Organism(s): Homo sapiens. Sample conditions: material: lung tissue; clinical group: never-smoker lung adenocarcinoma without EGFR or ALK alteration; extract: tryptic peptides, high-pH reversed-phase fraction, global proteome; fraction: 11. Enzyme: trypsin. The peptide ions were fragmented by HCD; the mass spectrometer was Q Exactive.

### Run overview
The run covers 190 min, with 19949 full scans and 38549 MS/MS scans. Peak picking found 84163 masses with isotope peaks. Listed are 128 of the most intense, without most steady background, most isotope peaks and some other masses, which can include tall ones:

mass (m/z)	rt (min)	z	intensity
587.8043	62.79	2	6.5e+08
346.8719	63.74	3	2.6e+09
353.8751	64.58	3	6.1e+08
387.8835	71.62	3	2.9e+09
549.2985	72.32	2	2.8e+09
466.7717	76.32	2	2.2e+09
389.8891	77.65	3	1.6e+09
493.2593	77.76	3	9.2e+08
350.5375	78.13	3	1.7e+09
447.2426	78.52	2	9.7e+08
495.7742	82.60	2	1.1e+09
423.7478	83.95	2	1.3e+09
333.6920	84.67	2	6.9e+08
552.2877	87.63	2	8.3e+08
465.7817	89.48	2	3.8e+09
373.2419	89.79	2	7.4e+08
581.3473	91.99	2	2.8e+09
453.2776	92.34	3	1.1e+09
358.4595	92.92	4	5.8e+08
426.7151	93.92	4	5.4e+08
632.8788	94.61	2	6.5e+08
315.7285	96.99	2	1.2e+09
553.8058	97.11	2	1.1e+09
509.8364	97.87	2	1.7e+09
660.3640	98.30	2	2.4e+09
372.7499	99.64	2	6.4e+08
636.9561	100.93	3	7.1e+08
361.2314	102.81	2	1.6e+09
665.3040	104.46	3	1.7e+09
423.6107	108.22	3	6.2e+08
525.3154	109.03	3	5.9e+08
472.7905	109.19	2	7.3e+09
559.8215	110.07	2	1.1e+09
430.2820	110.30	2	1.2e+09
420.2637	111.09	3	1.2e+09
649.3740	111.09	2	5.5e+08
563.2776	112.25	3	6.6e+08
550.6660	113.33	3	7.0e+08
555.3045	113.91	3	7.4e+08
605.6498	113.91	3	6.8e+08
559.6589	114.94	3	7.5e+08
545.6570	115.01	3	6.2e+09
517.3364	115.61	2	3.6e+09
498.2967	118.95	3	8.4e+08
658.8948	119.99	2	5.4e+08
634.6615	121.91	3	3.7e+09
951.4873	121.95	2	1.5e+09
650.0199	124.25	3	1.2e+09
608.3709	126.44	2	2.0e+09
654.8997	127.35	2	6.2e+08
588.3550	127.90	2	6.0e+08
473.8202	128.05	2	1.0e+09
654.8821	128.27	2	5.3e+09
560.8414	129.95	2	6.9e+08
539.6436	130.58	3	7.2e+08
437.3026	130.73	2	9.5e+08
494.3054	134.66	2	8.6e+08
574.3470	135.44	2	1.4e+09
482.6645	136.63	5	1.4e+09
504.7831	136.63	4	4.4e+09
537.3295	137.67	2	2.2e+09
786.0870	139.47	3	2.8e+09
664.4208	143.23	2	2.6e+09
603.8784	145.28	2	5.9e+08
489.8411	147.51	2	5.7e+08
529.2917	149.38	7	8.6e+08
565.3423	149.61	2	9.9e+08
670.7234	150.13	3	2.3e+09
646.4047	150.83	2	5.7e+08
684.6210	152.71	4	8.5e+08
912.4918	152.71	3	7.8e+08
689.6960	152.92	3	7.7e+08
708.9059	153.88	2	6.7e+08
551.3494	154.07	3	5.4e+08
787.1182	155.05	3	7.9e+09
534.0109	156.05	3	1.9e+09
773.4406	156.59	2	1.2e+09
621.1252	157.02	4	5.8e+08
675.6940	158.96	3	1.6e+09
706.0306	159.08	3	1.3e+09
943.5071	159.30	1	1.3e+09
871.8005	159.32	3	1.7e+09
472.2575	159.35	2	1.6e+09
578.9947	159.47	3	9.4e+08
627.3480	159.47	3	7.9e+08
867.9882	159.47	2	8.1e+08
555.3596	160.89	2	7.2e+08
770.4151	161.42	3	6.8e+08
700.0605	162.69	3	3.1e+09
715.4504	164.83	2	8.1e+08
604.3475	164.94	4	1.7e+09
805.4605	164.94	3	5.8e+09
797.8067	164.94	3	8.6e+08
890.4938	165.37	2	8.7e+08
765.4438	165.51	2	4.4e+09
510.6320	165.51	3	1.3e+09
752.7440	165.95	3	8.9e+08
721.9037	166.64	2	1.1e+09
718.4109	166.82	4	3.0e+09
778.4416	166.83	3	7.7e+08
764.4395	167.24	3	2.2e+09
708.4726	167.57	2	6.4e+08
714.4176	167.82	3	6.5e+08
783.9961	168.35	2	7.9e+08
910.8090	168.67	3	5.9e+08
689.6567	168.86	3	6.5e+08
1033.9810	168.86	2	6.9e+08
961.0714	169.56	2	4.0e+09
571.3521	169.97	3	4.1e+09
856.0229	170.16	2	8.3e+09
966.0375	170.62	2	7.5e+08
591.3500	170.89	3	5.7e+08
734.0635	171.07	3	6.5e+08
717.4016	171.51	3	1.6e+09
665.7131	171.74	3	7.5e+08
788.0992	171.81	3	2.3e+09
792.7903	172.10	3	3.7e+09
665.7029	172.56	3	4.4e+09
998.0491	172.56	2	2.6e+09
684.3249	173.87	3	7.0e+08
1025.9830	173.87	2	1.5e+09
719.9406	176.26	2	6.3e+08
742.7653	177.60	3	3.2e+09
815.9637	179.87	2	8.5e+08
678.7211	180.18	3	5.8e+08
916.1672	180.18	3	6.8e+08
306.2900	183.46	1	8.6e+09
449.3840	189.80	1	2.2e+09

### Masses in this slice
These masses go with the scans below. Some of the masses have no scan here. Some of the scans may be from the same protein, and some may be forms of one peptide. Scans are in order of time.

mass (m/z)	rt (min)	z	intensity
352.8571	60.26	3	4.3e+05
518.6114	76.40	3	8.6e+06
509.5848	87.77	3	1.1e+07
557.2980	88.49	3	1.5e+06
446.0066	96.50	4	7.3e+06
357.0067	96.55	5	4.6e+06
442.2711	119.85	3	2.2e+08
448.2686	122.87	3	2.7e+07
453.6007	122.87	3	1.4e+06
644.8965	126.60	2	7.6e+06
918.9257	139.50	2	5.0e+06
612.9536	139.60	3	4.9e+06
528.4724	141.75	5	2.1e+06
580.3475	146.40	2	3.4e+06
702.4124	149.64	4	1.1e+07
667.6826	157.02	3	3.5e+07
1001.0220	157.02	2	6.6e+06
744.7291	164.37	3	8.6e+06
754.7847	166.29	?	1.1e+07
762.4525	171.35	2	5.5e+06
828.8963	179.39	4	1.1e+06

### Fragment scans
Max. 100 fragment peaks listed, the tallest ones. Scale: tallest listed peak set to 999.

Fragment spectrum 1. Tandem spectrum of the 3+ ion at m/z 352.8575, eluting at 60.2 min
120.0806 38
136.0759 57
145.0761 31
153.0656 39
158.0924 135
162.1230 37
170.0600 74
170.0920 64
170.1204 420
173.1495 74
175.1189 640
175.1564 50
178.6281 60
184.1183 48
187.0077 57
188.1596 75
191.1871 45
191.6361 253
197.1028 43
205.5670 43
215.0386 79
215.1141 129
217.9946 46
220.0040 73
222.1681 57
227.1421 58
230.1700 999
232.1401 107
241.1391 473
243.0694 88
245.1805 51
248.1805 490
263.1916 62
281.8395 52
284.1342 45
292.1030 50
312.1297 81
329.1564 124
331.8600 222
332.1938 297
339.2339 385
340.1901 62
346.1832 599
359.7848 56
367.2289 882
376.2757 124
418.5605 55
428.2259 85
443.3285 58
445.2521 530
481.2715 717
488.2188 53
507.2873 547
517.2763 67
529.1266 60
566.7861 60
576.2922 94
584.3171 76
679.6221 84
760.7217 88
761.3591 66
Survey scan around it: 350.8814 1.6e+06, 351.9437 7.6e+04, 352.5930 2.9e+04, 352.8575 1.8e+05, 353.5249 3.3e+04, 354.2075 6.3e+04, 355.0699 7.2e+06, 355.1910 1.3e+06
Leading candidate: [TMT6plex]-HNMVNGR (very strong)
Annotation:
| m/z | ion |
|---|---|
| 158.09 | y1-NH3 |
| 175.12 | y1 |
| 184.12 | b1++ |
| 215.11 | y2-NH3 |
| 230.17 | whole tag |
| 232.14 | y2 |
| 241.14 | b2++ |
| 329.16 | y3-NH3 |
| 339.23 | a1 |
| 346.18 | y3 |
| 367.23 | b1 |
| 428.23 | y4-NH3 |
| 445.25 | y4 |
| 481.27 | b2 |
| 576.29 | y5 |
| 584.32 | a3 |

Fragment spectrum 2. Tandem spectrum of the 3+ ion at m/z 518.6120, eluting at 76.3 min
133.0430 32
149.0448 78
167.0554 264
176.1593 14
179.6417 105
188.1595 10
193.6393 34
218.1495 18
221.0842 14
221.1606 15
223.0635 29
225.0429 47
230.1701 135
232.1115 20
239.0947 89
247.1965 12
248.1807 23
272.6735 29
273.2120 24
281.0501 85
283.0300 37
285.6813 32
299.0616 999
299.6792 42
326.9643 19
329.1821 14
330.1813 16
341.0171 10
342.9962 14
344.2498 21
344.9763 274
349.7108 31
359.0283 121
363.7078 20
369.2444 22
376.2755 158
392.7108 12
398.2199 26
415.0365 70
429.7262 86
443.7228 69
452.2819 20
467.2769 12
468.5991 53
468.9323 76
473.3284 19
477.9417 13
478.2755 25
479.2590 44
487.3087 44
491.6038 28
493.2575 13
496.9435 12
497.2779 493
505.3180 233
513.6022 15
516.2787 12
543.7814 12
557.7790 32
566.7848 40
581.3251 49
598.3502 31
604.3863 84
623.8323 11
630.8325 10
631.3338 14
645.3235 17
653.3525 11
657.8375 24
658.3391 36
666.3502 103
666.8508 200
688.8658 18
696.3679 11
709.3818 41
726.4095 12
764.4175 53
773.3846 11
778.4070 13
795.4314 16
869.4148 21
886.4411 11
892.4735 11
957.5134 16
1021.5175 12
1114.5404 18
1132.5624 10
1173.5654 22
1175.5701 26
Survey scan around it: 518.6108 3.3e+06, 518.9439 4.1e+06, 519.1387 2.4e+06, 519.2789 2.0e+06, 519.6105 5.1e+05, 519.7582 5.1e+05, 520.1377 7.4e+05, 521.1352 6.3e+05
Leading candidate: [TMT6plex]-RM[Oxidation]EQC[Carbamidomethyl]VEK[TMT6plex] (strong)
Annotation:
| m/z | ion |
|---|---|
| 133.04 | Imm-C(cam) |
| 193.64 | b1++ |
| 230.17 | whole tag |
| 376.28 | y1 |
| 487.31 | y2-H2O |
| 497.28 | precursor-CH4SO+++ |
| 505.32 | y2 |
| 516.28 | b2-NH3 |
| 598.35 | b3-CH4SO |
| 604.39 | y3 |
| 645.32 | b3-NH3 |
| 726.41 | b4-CH4SO |
| 764.42 | y4 |
| 773.38 | b4-NH3 |
| 886.44 | b5-CH4SO |
| 892.47 | y5 |
| 1021.52 | y6 |

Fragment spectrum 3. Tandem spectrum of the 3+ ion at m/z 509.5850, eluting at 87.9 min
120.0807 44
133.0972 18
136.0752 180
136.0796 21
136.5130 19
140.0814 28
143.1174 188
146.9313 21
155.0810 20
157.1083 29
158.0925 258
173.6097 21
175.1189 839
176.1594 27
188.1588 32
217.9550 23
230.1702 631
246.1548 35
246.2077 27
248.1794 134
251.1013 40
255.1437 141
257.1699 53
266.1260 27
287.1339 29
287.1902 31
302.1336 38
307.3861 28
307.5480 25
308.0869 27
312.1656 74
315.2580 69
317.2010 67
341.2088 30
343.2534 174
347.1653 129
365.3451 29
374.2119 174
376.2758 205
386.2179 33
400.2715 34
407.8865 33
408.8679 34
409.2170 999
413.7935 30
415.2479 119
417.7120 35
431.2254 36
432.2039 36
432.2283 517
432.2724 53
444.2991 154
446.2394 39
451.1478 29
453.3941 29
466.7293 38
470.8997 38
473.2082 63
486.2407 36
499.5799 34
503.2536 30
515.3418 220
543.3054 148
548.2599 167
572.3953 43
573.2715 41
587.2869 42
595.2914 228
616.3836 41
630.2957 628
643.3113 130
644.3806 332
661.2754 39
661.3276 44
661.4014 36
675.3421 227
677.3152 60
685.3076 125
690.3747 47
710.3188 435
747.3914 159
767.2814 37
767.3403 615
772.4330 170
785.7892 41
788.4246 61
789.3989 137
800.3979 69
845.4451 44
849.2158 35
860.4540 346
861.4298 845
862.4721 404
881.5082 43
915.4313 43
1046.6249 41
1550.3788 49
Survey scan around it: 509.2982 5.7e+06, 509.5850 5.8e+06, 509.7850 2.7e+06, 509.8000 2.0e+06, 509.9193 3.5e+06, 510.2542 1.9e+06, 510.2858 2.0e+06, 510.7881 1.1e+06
Leading candidate: [TMT6plex]-SDYDGIGSRGDR (very strong)
Annotation:
| m/z | ion |
|---|---|
| 136.08 | Imm-Y |
| 157.11 | y1-H2O |
| 158.09 | y1-NH3 |
| 175.12 | y1 |
| 230.17 | whole tag |
| 317.20 | b1 |
| 347.17 | y3 |
| 409.22 | y8++ |
| 432.23 | b2 |
| 451.15 | internal-DYDG |
| 466.73 | y9++ |
| 486.24 | y4-NH3 |
| 548.26 | y10++ |
| 573.27 | y5-NH3 |
| 595.29 | b3 |
| 630.30 | y6-NH3 |
| 710.32 | b4 |
| 767.34 | b5 |
| 800.40 | y8-NH3 |
| 915.43 | y9-NH3 |
Another precursor seems to contribute: [TMT6plex]-LTAEQAR/2 at m/z 509.30, with y2 246.15, y3 374.21, b2 444.30, y4 503.25, b3 515.34, b4 644.38, y6 675.34

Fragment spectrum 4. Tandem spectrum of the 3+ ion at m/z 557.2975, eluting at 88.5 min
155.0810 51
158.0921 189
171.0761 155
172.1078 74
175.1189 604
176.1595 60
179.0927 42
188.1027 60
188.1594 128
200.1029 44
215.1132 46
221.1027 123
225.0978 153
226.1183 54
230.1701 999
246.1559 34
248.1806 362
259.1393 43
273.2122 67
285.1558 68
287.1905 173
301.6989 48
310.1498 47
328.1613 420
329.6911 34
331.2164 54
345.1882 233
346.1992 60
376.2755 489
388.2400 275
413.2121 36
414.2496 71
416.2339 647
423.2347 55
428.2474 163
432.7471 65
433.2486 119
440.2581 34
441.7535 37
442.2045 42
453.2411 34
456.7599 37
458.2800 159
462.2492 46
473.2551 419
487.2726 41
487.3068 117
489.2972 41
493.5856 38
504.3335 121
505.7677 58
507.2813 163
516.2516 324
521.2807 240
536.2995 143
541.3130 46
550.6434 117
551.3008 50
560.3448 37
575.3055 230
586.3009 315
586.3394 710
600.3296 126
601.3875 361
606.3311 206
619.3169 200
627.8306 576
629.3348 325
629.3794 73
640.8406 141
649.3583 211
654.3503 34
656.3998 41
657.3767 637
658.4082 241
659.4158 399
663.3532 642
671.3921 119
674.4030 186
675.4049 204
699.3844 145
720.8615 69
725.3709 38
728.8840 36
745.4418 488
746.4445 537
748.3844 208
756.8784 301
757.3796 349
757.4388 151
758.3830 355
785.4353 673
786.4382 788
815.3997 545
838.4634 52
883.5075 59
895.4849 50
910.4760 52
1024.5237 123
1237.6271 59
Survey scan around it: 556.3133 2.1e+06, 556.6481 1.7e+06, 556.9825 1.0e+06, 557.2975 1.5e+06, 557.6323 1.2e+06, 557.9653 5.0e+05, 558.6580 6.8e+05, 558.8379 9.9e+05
Leading candidate: [TMT6plex]-GEP[Oxidation]GLRGEIGNP[Oxidation]GR (moderate)
Annotation:
| m/z | ion |
|---|---|
| 158.09 | y1-NH3 |
| 175.12 | y1 |
| 215.11 | y2-NH3 |
| 230.17 | whole tag |
| 285.16 | internal-IGN |
| 287.19 | b1 |
| 328.16 | y3-NH3 |
| 345.19 | y3 |
| 388.24 | a2 |
| 416.23 | b2 |
| 428.25 | b6++ |
| 440.26 | internal-P[Oxidation]GLR |
| 442.20 | y4-NH3 |
| 456.76 | b7++ |
| 516.25 | y5 |
| 521.28 | b8++ |
| 551.30 | precursor-H2O+++ |
| 586.30 | b4 |
| 606.33 | b10++ |
| 619.32 | y12-NH3++ |
| 627.83 | y12++ |
| 629.33 | y6 |
| 654.35 | b11-H2O++ |
| 663.35 | b11++ |
| 671.39 | a5 |
| 699.38 | b5 |
| 748.38 | b13++ |
| 758.38 | y7 |
| 815.40 | y8 |
| 838.46 | b6-NH3 |
| 895.48 | b7-NH3 |
| 1024.52 | b8-NH3 |
| 1237.63 | y12-NH3 |

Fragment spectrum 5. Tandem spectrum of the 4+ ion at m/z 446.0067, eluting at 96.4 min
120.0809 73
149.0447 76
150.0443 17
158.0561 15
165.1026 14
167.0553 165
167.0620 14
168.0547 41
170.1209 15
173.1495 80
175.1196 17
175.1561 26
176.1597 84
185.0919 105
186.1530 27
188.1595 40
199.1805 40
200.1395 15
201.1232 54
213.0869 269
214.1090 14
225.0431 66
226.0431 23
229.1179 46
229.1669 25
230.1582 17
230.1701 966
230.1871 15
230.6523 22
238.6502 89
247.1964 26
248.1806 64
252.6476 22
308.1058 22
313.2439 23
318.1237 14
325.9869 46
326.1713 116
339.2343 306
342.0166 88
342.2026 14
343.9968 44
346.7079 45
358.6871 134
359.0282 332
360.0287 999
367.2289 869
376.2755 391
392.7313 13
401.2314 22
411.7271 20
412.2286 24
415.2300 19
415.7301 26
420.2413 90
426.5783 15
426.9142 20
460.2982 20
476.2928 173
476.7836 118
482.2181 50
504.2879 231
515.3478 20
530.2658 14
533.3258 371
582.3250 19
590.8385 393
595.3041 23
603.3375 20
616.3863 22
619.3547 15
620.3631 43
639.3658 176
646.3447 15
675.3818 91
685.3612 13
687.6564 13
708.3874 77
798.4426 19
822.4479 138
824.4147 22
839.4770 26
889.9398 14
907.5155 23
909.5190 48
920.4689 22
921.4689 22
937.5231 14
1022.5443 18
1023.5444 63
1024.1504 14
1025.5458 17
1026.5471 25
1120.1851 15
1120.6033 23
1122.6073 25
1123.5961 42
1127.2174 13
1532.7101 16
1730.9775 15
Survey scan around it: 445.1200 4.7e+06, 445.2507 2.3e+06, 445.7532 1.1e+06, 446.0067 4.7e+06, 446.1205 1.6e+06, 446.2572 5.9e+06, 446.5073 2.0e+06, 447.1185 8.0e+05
Leading candidate: [TMT6plex]-HHPDLIFC[Carbamidomethyl]RK[TMT6plex] (very strong)
Annotation:
| m/z | ion |
|---|---|
| 120.08 | Imm-F |
| 185.09 | internal-PD-CO |
| 201.12 | internal-DL-CO |
| 213.09 | internal-PD |
| 229.12 | internal-DL |
| 230.17 | whole tag |
| 252.65 | b2++ |
| 308.11 | internal-FC[Carbamidomethyl] |
| 326.17 | internal-PDL |
| 339.23 | a1 |
| 342.20 | internal-DLI |
| 346.71 | y3++ |
| 358.69 | b4++ |
| 367.23 | b1 |
| 376.28 | y1 |
| 411.73 | y4-NH3++ |
| 415.23 | b5++ |
| 420.24 | y4++ |
| 426.58 | y8+++ |
| 426.91 | y8+++ isotope |
| 476.29 | a2 |
| 476.78 | y5++ |
| 504.29 | b2 |
| 515.35 | y2-NH3 |
| 533.33 | y6++ |
| 582.33 | y7-NH3++ |
| 590.84 | y7++ |
| 639.37 | y8++ |
| 675.38 | y3-NH3 |
| 822.45 | y4-NH3 |
| 839.48 | y4 |

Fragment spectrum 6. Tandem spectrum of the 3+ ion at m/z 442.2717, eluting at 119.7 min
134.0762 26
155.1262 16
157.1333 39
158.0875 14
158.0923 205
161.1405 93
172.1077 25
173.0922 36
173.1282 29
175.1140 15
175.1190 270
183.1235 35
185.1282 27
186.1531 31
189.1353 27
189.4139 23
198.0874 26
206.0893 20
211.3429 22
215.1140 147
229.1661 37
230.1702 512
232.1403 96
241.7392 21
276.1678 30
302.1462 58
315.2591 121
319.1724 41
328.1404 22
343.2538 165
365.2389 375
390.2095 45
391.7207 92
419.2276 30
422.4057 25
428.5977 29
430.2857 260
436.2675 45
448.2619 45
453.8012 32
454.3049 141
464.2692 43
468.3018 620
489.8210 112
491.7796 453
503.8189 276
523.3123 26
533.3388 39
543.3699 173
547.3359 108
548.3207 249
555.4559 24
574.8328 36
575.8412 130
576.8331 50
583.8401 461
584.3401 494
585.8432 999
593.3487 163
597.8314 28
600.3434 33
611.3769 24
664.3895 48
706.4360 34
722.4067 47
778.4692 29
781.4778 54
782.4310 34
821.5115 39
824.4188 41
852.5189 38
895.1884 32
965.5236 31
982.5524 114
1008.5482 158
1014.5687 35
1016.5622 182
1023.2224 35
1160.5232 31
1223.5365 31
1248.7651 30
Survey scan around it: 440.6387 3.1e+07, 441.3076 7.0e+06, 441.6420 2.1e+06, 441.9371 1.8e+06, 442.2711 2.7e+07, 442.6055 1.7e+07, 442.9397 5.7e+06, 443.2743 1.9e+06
Leading candidate: [TMT6plex]-ISLHSINRR (very weak)
Annotation:
| m/z | ion |
|---|---|
| 158.09 | y1-NH3 |
| 175.12 | y1 |
| 230.17 | whole tag |
| 315.26 | a1 |
| 343.25 | b1 |
| 391.72 | y6++ |
| 430.29 | b2 |
| 436.27 | precursor-H2O+++ |
| 448.26 | y7++ |
| 491.78 | y8++ |
| 543.37 | b3 |
| 575.84 | b8++ |
| 782.43 | y6 |
| 965.52 | y8-NH3 |
| 982.55 | y8 |

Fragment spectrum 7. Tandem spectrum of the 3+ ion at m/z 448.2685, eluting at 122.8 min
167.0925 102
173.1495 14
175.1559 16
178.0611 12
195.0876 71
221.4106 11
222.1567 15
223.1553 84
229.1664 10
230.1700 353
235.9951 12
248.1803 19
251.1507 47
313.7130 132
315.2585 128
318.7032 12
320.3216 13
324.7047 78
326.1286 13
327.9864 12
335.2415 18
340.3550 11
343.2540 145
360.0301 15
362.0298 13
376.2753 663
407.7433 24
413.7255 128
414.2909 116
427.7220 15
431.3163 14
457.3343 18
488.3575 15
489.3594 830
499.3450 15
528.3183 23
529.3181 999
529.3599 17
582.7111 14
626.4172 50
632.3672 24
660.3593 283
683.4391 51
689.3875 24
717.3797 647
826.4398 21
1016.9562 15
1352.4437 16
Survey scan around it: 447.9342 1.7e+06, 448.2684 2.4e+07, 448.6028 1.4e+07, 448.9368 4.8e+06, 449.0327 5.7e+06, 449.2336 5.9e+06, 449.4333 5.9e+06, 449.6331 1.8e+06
Leading candidate: [TMT6plex]-IADMGHLK[TMT6plex] (very strong)
Annotation:
| m/z | ion |
|---|---|
| 167.09 | internal-GH-CO |
| 195.09 | internal-GH |
| 223.16 | internal-HL-CO |
| 230.17 | whole tag |
| 251.15 | internal-HL |
| 313.71 | y3++ |
| 315.26 | a1 |
| 326.13 | internal-MGH |
| 343.25 | b1 |
| 376.28 | y1 |
| 407.74 | y5++ |
| 414.29 | b2 |
| 427.72 | b6++ |
| 489.36 | y2 |
| 529.32 | b3 |
| 626.42 | y3 |
| 632.37 | a4 |
| 660.36 | b4 |
| 683.44 | y4 |
| 689.39 | a5 |
| 717.38 | b5 |

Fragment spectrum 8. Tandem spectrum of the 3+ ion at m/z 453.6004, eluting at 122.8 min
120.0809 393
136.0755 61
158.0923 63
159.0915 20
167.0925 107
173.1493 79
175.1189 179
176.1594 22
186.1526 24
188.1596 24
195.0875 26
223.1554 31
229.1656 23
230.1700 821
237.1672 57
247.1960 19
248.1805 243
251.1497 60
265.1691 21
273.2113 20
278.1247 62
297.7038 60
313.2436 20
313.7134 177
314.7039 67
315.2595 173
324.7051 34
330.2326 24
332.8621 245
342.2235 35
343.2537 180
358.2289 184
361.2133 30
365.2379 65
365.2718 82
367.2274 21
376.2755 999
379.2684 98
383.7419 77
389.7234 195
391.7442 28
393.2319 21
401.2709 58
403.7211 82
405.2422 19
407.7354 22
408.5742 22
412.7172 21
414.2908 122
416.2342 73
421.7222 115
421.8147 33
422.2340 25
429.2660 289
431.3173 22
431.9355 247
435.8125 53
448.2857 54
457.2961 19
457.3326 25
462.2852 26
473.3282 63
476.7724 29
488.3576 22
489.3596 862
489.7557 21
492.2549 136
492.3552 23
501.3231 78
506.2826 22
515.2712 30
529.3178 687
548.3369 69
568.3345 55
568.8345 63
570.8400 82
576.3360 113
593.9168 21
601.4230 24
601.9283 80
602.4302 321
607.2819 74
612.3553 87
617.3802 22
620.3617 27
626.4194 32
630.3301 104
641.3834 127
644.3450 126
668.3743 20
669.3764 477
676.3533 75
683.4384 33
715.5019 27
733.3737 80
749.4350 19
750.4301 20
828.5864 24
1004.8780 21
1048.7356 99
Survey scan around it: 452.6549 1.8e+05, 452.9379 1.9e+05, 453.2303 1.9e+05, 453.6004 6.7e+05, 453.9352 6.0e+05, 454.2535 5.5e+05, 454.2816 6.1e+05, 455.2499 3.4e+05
Compared with scan 7, the neutral mass is about 16.00 Da heavier. Shared peaks include scan 7's b1, b2, b3, y1, y2, y3, y3++ and y4. Shifted by that mass: scan 7's b4 to 676.35, b5 to 733.37.
Leading candidate: [TMT6plex]-IADM[Oxidation]GHLK[TMT6plex] (very strong)
Annotation:
| m/z | ion |
|---|---|
| 230.17 | whole tag |
| 313.71 | y3++ |
| 315.26 | a1 |
| 342.22 | y4++ |
| 343.25 | b1 |
| 376.28 | y1 |
| 414.29 | b2 |
| 489.36 | y2 |
| 501.32 | a3 |
| 529.32 | b3 |
| 612.36 | b4-CH4SO |
| 626.42 | y3 |
| 669.38 | b5-CH4SO |
| 676.35 | b4 |
| 683.44 | y4 |
| 733.37 | b5 |

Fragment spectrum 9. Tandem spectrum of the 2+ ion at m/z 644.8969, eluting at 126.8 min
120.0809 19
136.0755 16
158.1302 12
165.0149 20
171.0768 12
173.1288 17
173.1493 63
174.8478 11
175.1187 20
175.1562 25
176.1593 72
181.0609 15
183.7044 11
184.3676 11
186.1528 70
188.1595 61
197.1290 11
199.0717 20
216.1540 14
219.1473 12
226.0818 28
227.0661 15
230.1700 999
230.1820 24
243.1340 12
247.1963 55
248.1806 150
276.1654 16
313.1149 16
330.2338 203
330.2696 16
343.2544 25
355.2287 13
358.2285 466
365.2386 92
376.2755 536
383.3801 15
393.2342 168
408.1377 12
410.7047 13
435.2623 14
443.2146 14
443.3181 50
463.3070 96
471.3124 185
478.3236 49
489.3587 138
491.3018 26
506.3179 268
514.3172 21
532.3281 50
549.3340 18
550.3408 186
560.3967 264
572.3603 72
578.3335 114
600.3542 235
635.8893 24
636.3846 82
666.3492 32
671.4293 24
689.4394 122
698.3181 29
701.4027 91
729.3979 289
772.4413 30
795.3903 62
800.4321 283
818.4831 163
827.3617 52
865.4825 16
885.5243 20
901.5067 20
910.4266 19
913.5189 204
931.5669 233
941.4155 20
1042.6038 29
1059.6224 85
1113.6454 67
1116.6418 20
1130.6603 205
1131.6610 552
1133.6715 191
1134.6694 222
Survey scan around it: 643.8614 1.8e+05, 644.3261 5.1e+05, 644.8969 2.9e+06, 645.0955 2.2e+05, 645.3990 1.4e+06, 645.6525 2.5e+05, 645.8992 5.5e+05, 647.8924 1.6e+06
Leading candidate: [TMT6plex]-QLEEALK[TMT6plex] (very strong)
Annotation:
| m/z | ion |
|---|---|
| 230.17 | whole tag |
| 243.13 | internal-LE |
| 330.23 | a1 |
| 358.23 | b1 |
| 376.28 | y1 |
| 443.21 | internal-LEEA |
| 443.32 | a2 |
| 471.31 | b2 |
| 489.36 | y2 |
| 560.40 | y3 |
| 572.36 | a3 |
| 600.35 | b3 |
| 635.89 | precursor-H2O++ |
| 636.38 | precursor-NH3++ |
| 671.43 | y4-H2O |
| 689.44 | y4 |
| 701.40 | a4 |
| 729.40 | b4 |
| 772.44 | a5 |
| 800.43 | b5 |
| 818.48 | y5 |
| 885.52 | a6 |
| 913.52 | b6 |
| 931.57 | y6 |

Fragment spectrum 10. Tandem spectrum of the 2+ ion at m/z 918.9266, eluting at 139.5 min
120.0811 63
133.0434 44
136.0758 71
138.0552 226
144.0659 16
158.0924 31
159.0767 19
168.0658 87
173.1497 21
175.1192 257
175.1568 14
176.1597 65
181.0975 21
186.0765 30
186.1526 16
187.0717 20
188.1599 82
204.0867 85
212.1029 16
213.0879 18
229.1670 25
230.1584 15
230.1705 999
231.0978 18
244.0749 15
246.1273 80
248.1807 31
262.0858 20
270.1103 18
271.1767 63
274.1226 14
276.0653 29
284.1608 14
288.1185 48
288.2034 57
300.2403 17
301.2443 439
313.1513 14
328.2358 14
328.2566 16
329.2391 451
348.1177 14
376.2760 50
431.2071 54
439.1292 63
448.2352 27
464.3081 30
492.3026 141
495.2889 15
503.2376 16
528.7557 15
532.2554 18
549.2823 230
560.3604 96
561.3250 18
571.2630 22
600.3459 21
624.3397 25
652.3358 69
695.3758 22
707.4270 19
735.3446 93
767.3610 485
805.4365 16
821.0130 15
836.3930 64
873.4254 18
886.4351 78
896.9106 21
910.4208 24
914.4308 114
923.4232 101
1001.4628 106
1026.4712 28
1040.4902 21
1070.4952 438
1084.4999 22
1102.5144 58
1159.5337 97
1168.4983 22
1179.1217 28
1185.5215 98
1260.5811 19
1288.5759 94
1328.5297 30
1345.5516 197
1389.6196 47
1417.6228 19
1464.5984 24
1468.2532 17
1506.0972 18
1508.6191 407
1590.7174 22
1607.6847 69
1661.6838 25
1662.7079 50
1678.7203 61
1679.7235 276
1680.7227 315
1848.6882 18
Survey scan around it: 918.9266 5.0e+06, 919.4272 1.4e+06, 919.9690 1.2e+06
Leading candidate: [TMT6plex]-VYC[Carbamidomethyl]DFSTGETC[Carbamidomethyl]IR (very strong)
Annotation:
| m/z | ion |
|---|---|
| 120.08 | Imm-F |
| 133.04 | Imm-C(cam) |
| 136.08 | Imm-Y |
| 158.09 | y1-NH3 |
| 159.08 | internal-TG |
| 175.12 | y1 |
| 187.07 | internal-GE |
| 213.09 | internal-ET-H2O |
| 230.17 | whole tag |
| 231.10 | internal-ET |
| 244.07 | internal-TC[Carbamidomethyl]-H2O |
| 246.13 | internal-C[Carbamidomethyl]I-CO |
| 262.09 | internal-TC[Carbamidomethyl] |
| 270.11 | internal-TGE-H2O |
| 271.18 | y2-NH3 |
| 274.12 | internal-C[Carbamidomethyl]I |
| 276.07 | internal-C[Carbamidomethyl]D |
| 288.12 | internal-TGE |
| 288.20 | y2 |
| 301.24 | a1 |
| 329.24 | b1 |
| 431.21 | y3-NH3 |
| 439.13 | internal-YC[Carbamidomethyl]D |
| 448.24 | y3 |
| 464.31 | a2 |
| 492.30 | b2 |
| 532.26 | y4-NH3 |
| 549.28 | y4 |
| 624.34 | a3 |
| 652.34 | b3 |
| 735.34 | y6 |
| 767.36 | b4 |
| 836.39 | y7 |
| 886.44 | a5 |
| 910.42 | precursor-NH3++ |
| 914.43 | b5 |
| 923.42 | y8 |
| 1001.46 | b6 |
| 1070.50 | y9 |
| 1084.50 | b7-H2O |
| 1102.51 | b7 |
| 1159.53 | b8 |
| 1168.50 | y10-NH3 |
| 1185.52 | y10 |
| 1260.58 | a9 |
| 1288.58 | b9 |
| 1328.53 | y11-NH3 |
| 1345.55 | y11 |
| 1389.62 | b10 |
| 1508.62 | y12 |

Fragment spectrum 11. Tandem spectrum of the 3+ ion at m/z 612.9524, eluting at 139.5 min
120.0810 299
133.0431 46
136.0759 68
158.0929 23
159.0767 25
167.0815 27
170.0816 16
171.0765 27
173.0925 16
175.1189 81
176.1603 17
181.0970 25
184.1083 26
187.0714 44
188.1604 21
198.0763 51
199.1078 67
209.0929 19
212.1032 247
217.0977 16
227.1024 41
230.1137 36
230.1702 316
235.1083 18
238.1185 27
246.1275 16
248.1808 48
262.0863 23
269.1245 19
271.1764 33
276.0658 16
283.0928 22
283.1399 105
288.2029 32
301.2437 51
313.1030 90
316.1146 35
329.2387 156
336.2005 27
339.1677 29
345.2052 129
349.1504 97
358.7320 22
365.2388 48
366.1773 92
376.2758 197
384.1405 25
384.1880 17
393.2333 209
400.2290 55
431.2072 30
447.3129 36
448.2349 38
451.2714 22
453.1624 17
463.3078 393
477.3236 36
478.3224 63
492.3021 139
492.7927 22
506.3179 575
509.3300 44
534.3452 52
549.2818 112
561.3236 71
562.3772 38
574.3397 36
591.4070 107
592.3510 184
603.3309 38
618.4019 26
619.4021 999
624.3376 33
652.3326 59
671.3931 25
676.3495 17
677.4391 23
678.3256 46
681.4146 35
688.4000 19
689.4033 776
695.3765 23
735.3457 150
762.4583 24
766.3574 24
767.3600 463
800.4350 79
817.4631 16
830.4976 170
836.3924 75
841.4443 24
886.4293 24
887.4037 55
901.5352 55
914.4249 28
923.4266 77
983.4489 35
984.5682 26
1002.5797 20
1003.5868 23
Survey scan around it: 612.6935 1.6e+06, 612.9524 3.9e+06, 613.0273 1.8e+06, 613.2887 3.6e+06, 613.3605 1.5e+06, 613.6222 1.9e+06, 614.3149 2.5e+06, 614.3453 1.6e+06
Same neutral mass as scan 10, at another charge and at about the same time. The peaks in common include that scan's b5, y1, y2, y3, y4, y6, y7 and y8.
Leading candidate: [TMT6plex]-VYC[Carbamidomethyl]DFSTGETC[Carbamidomethyl]IR (very strong)
Annotation:
| m/z | ion |
|---|---|
| 120.08 | Imm-F |
| 133.04 | Imm-C(cam) |
| 136.08 | Imm-Y |
| 158.09 | y1-NH3 |
| 175.12 | y1 |
| 230.17 | whole tag |
| 271.18 | y2-NH3 |
| 288.20 | y2 |
| 301.24 | a1 |
| 329.24 | b1 |
| 431.21 | y3-NH3 |
| 448.23 | y3 |
| 492.30 | b2 |
| 549.28 | y4 |
| 624.34 | a3 |
| 652.33 | b3 |
| 678.33 | y5 |
| 735.35 | y6 |
| 767.36 | b4 |
| 836.39 | y7 |
| 886.43 | a5 |
| 914.42 | b5 |
| 923.43 | y8 |
| 983.45 | b6-H2O |

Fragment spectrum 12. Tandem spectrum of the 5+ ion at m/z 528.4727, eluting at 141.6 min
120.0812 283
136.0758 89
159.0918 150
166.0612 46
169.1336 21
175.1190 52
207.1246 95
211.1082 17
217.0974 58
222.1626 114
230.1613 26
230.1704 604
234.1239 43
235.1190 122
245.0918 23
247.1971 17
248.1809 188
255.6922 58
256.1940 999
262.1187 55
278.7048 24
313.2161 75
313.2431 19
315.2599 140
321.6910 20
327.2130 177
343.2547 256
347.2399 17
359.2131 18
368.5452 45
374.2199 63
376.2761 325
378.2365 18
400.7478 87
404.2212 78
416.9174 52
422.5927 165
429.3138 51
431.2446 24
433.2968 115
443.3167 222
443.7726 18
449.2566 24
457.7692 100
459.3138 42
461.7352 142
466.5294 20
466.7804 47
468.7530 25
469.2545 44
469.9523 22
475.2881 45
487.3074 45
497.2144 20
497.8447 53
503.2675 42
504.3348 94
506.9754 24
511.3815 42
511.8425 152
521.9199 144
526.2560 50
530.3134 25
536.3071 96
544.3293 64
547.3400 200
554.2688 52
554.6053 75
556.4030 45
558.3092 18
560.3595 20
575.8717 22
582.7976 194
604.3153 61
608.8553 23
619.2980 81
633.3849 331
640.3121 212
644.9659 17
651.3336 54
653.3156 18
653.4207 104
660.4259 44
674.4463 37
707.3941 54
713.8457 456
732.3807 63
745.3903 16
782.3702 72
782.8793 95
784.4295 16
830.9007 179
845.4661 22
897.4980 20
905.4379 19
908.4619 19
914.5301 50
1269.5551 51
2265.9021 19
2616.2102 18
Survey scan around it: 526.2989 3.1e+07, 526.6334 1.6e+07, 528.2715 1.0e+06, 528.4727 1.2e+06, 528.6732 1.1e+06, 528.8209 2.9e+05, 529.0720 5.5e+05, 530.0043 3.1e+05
Leading candidate: [TMT6plex]-IM[Oxidation]INFNPHFDLEDRDC[Carbamidomethyl]K[TMT6plex] (strong)
Annotation:
| m/z | ion |
|---|---|
| 120.08 | Imm-F |
| 230.17 | whole tag |
| 315.26 | a1 |
| 343.25 | b1 |
| 376.28 | y1 |
| 404.22 | y4++ |
| 461.74 | y5++ |
| 497.21 | internal-PHFD |
| 521.92 | y10+++ |
| 526.26 | y6++ |
| 536.31 | y2 |
| 554.27 | y11+++ |
| 554.61 | y11+++ isotope |
| 582.80 | y7++ |
| 640.31 | y8++ |
| 651.33 | y3 |
| 653.42 | b4-CH4SO |
| 713.85 | y9++ |
| 782.37 | y10++ |
| 830.90 | y11++ |
| 905.44 | y5-NH3 |
| 914.53 | b6-CH4SO |

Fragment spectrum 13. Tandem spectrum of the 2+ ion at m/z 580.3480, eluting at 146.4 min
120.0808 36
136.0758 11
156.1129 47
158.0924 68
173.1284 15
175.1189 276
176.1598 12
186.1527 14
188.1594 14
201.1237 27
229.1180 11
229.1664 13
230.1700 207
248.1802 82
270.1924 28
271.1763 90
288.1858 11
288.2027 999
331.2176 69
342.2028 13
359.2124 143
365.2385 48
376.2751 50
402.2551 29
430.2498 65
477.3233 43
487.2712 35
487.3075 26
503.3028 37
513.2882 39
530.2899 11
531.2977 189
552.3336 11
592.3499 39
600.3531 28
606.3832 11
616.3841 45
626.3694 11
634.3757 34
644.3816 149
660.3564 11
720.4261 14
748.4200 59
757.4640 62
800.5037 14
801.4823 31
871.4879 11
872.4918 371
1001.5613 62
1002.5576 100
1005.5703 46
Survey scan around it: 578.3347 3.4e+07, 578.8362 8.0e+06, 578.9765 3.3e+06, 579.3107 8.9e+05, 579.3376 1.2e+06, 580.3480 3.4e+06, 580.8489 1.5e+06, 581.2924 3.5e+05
Leading candidate: [TMT6plex]-EATLLDLR (very strong)
Annotation:
| m/z | ion |
|---|---|
| 158.09 | y1-NH3 |
| 175.12 | y1 |
| 201.12 | internal-LD-CO |
| 229.12 | internal-LD |
| 230.17 | whole tag |
| 270.19 | y2-H2O |
| 271.18 | y2-NH3 |
| 288.20 | y2 |
| 331.22 | a1 |
| 342.20 | internal-LLD |
| 359.21 | b1 |
| 402.26 | a2 |
| 430.25 | b2 |
| 503.30 | a3 |
| 513.29 | b3-H2O |
| 531.30 | b3 |
| 616.38 | a4 |
| 626.37 | b4-H2O |
| 644.38 | b4 |
| 757.46 | b5 |
| 801.48 | y7 |
| 872.49 | b6 |

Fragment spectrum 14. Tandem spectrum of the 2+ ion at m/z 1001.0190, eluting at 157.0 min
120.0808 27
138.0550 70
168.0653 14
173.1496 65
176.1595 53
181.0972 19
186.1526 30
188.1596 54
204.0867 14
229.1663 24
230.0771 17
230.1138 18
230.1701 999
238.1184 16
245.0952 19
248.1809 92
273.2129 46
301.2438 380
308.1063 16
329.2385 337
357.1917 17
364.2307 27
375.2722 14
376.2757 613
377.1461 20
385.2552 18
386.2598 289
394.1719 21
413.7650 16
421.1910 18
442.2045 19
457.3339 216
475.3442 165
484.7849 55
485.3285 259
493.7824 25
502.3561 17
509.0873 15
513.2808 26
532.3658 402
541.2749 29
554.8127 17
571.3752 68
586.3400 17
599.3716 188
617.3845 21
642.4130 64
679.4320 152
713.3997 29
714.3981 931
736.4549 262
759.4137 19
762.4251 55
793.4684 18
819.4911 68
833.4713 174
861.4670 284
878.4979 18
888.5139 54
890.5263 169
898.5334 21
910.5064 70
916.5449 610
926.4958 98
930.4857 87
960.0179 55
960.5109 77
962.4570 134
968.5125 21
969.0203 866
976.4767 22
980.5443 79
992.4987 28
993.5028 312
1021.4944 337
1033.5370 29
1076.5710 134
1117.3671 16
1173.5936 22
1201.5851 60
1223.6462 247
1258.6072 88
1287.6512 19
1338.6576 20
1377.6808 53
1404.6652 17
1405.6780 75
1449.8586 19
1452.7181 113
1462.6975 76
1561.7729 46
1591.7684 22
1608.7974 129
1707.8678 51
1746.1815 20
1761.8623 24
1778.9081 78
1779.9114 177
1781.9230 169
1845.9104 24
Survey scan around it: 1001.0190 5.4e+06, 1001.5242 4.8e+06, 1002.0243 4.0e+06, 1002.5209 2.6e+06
Leading candidate: [TMT6plex]-VGVNDFC[Carbamidomethyl]PM[Oxidation]GFGVK[TMT6plex] (very strong)
Annotation:
| m/z | ion |
|---|---|
| 120.08 | Imm-F |
| 230.08 | internal-ND |
| 230.17 | whole tag |
| 245.10 | internal-PM[Oxidation] |
| 301.24 | a1 |
| 308.11 | internal-FC[Carbamidomethyl] |
| 329.24 | b1 |
| 376.28 | y1 |
| 377.15 | internal-NDF |
| 386.26 | b2 |
| 457.33 | a3 |
| 475.34 | y2 |
| 485.33 | b3 |
| 532.37 | y3 |
| 571.38 | a4 |
| 599.37 | b4 |
| 679.43 | y4 |
| 714.40 | b5 |
| 736.45 | y5 |
| 819.49 | y6-CH4SO |
| 833.47 | a6 |
| 861.47 | b6 |
| 916.54 | y7-CH4SO |
| 969.02 | precursor-CH4SO++ |
| 980.54 | y7 |
| 992.50 | precursor-NH3++ |
| 993.50 | a7 |
| 1021.49 | b7 |
| 1076.57 | y8-CH4SO |
| 1201.59 | b9-CH4SO |
| 1223.65 | y9-CH4SO |
| 1258.61 | b10-CH4SO |
| 1287.65 | y9 |
| 1405.68 | b11-CH4SO |
| 1452.72 | y11-CH4SO |
| 1462.70 | b12-CH4SO |
| 1561.77 | b13-CH4SO |
| 1608.80 | y13-CH4SO |

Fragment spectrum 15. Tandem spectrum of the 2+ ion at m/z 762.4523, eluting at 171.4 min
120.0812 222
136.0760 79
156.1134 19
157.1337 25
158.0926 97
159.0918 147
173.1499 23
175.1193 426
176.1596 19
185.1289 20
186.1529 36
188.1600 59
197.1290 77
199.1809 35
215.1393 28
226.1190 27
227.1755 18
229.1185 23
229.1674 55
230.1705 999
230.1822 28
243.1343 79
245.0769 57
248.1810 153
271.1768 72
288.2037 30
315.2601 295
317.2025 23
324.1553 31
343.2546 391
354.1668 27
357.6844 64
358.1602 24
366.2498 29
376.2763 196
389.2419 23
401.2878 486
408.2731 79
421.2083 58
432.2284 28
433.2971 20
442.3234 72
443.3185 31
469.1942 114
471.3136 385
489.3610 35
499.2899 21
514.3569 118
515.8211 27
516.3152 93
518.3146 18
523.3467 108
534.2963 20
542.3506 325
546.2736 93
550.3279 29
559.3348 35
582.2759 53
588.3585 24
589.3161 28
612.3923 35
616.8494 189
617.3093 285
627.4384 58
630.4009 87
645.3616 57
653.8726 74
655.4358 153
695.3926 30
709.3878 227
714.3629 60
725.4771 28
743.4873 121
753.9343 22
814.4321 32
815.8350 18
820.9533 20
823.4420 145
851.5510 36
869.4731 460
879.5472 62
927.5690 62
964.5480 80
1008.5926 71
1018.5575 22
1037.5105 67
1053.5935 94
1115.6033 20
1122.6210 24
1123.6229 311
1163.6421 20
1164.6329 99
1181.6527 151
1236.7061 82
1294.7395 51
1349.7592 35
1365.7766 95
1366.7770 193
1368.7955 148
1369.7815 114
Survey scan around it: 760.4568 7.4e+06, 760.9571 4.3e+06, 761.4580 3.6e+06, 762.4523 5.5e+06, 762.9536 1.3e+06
Leading candidate: [TMT6plex]-IQAIE[Dehydrated]LEDLLR (strong)
Annotation:
| m/z | ion |
|---|---|
| 157.13 | internal-AI-CO |
| 158.09 | y1-NH3 |
| 175.12 | y1 |
| 185.13 | internal-AI |
| 199.18 | internal-LL-CO |
| 215.14 | internal-LE-CO |
| 227.18 | internal-LL |
| 229.12 | internal-DL |
| 230.17 | whole tag |
| 243.13 | internal-LE |
| 245.08 | internal-ED |
| 271.18 | y2-NH3 |
| 288.20 | y2 |
| 315.26 | a1 |
| 343.25 | b1 |
| 354.17 | internal-E[Dehydrated]LE |
| 358.16 | internal-LED |
| 401.29 | y3 |
| 443.32 | a2 |
| 469.19 | internal-E[Dehydrated]LED |
| 471.31 | b2 |
| 499.29 | y4-NH3 |
| 514.36 | a3 |
| 516.32 | y4 |
| 542.35 | b3 |
| 627.44 | a4 |
| 645.36 | y5 |
| 655.44 | b4 |
| 753.93 | precursor-NH3++ |
| 851.55 | a6 |
| 869.47 | y7 |
| 879.55 | b6 |
| 964.55 | y8-H2O |
| 1008.59 | b7 |
| 1053.59 | y9 |
| 1123.62 | b8 |
| 1163.64 | y10-H2O |
| 1164.63 | y10-NH3 |
| 1181.65 | y10 |
| 1236.71 | b9 |

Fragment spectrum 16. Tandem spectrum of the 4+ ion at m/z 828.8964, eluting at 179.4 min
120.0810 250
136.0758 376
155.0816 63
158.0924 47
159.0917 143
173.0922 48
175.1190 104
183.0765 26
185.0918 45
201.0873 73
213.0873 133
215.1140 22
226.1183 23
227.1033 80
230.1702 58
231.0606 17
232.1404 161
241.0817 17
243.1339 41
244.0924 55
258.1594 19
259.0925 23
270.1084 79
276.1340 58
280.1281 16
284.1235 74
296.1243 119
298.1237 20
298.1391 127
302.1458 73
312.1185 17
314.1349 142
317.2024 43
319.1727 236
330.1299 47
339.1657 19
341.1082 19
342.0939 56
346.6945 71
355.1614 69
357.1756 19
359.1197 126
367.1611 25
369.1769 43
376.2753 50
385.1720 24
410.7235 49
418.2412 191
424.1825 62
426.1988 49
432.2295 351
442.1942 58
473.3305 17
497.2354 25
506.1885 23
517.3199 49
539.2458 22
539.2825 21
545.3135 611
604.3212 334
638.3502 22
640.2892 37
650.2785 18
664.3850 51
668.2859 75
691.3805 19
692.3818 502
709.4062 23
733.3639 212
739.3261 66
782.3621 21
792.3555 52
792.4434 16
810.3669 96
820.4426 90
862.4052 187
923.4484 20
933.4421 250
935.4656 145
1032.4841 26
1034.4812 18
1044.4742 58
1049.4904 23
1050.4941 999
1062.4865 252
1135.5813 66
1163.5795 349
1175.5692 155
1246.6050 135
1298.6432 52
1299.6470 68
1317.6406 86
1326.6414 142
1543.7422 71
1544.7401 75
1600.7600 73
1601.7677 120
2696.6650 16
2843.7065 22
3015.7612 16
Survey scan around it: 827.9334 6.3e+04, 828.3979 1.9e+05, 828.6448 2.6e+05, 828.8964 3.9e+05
Leading candidate: [TMT6plex]-SDLFQDDLYPDTAGPEAALEAEEWVSGR via the M+2 peak (very strong)
Annotation:
| m/z | ion |
|---|---|
| 120.08 | Imm-F |
| 136.08 | Imm-Y |
| 155.08 | internal-GP |
| 158.09 | y1-NH3 |
| 159.09 | Imm-W |
| 173.09 | internal-TA |
| 175.12 | y1 |
| 183.08 | internal-EA-H2O |
| 185.09 | internal-PD-CO |
| 201.09 | internal-EA |
| 213.09 | internal-PD |
| 215.11 | y2-NH3 |
| 226.12 | internal-AGP |
| 227.10 | internal-PE |
| 230.17 | whole tag |
| 231.06 | internal-DD |
| 232.14 | y2 |
| 241.08 | internal-EE-H2O |
| 243.13 | internal-LE |
| 244.09 | internal-QD |
| 259.09 | internal-EE |
| 276.13 | internal-FQ |
| 280.13 | internal-PEA-H2O |
| 284.12 | internal-GPE |
| 296.12 | internal-PDT-H2O |
| 298.14 | internal-PEA |
| 302.15 | y3-NH3 |
| 312.12 | internal-EAE-H2O |
| 314.13 | internal-PDT |
| 317.20 | b1 |
| 319.17 | y3 |
| 330.13 | internal-EAE |
| 355.16 | internal-AGPE |
| 359.12 | internal-QDD |
| 369.18 | internal-PEAA |
| 385.17 | internal-PDTA |
| 418.24 | y4 |
| 432.23 | b2 |
| 442.19 | internal-PDTAG |
| 506.19 | internal-FQDD |
| 517.32 | a3 |
| 539.25 | internal-PDTAGP |
| 545.31 | b3 |
| 604.32 | y5 |
| 664.39 | a4 |
| 692.38 | b4 |
| 733.36 | y6 |
| 792.44 | a5 |
| 820.44 | b5 |
| 862.41 | y7 |
| 933.44 | y8 |
| 935.47 | b6 |
| 1032.48 | b7-H2O |
| 1044.47 | y9-H2O |
| 1050.49 | b7 |
| 1062.49 | y9 |
| 1135.58 | a8 |
| 1163.58 | b8 |
| 1175.57 | y10 |
| 1246.61 | y11 |
| 1298.64 | a9 |
| 1299.65 | a9 isotope |
| 1317.64 | y12 |
| 1326.64 | b9 |
| 1543.74 | y14 |
| 1544.74 | y14 isotope |
| 1600.76 | y15 |
| 1601.77 | y15 isotope |

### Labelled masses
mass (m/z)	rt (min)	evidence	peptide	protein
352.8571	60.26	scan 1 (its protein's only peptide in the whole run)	[TMT6plex]-HNMVNGR	QSOX2 (rests on one peptide)
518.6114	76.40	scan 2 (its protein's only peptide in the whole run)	[TMT6plex]-RM[Oxidation]EQC[Carbamidomethyl]VEK[TMT6plex]	RAB27B (rests on one peptide)
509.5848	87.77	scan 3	[TMT6plex]-SDYDGIGSRGDR	DDX3X
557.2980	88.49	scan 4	[TMT6plex]-GEP[Oxidation]GLRGEIGNP[Oxidation]GR (uncertain)	COL1A2, if the peptide is right
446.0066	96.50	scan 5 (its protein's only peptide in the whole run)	[TMT6plex]-HHPDLIFC[Carbamidomethyl]RK[TMT6plex]	PHF5A (rests on one peptide)
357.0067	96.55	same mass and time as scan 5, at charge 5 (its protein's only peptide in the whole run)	[TMT6plex]-HHPDLIFC[Carbamidomethyl]RK[TMT6plex]	PHF5A (rests on one peptide)
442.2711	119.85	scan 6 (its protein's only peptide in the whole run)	[TMT6plex]-ISLHSINRR (only a guess)	ANKRD31, if the peptide is right (rests on one peptide)
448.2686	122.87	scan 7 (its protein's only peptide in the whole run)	[TMT6plex]-IADMGHLK[TMT6plex]	PCNA (rests on one peptide)
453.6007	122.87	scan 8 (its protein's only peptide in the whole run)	[TMT6plex]-IADM[Oxidation]GHLK[TMT6plex]	PCNA (rests on one peptide)
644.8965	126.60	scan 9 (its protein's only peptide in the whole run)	[TMT6plex]-QLEEALK[TMT6plex]	HDDC3 (or a close relative) (rests on one peptide)
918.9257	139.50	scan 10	[TMT6plex]-VYC[Carbamidomethyl]DFSTGETC[Carbamidomethyl]IR	COL1A2
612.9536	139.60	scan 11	[TMT6plex]-VYC[Carbamidomethyl]DFSTGETC[Carbamidomethyl]IR	COL1A2
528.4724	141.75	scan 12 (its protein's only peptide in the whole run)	[TMT6plex]-IM[Oxidation]INFNPHFDLEDRDC[Carbamidomethyl]K[TMT6plex]	NRP1 (rests on one peptide)
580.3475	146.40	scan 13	[TMT6plex]-EATLLDLR	TRAPPC10
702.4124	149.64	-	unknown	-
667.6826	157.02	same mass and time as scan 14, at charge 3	[TMT6plex]-VGVNDFC[Carbamidomethyl]PM[Oxidation]GFGVK[TMT6plex]	BGN
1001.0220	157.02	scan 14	[TMT6plex]-VGVNDFC[Carbamidomethyl]PM[Oxidation]GFGVK[TMT6plex]	BGN
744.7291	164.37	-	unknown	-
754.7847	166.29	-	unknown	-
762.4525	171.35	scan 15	[TMT6plex]-IQAIE[Dehydrated]LEDLLR	BGN
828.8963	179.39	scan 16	[TMT6plex]-SDLFQDDLYPDTAGPEAALEAEEWVSGR via the M+2 peak	CORO1B

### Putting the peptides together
- Scans 14 and 15: 2 peptides of Biglycan (BGN, P21810). These scans cover residues 241-251 and 315-328 of its 368 residues.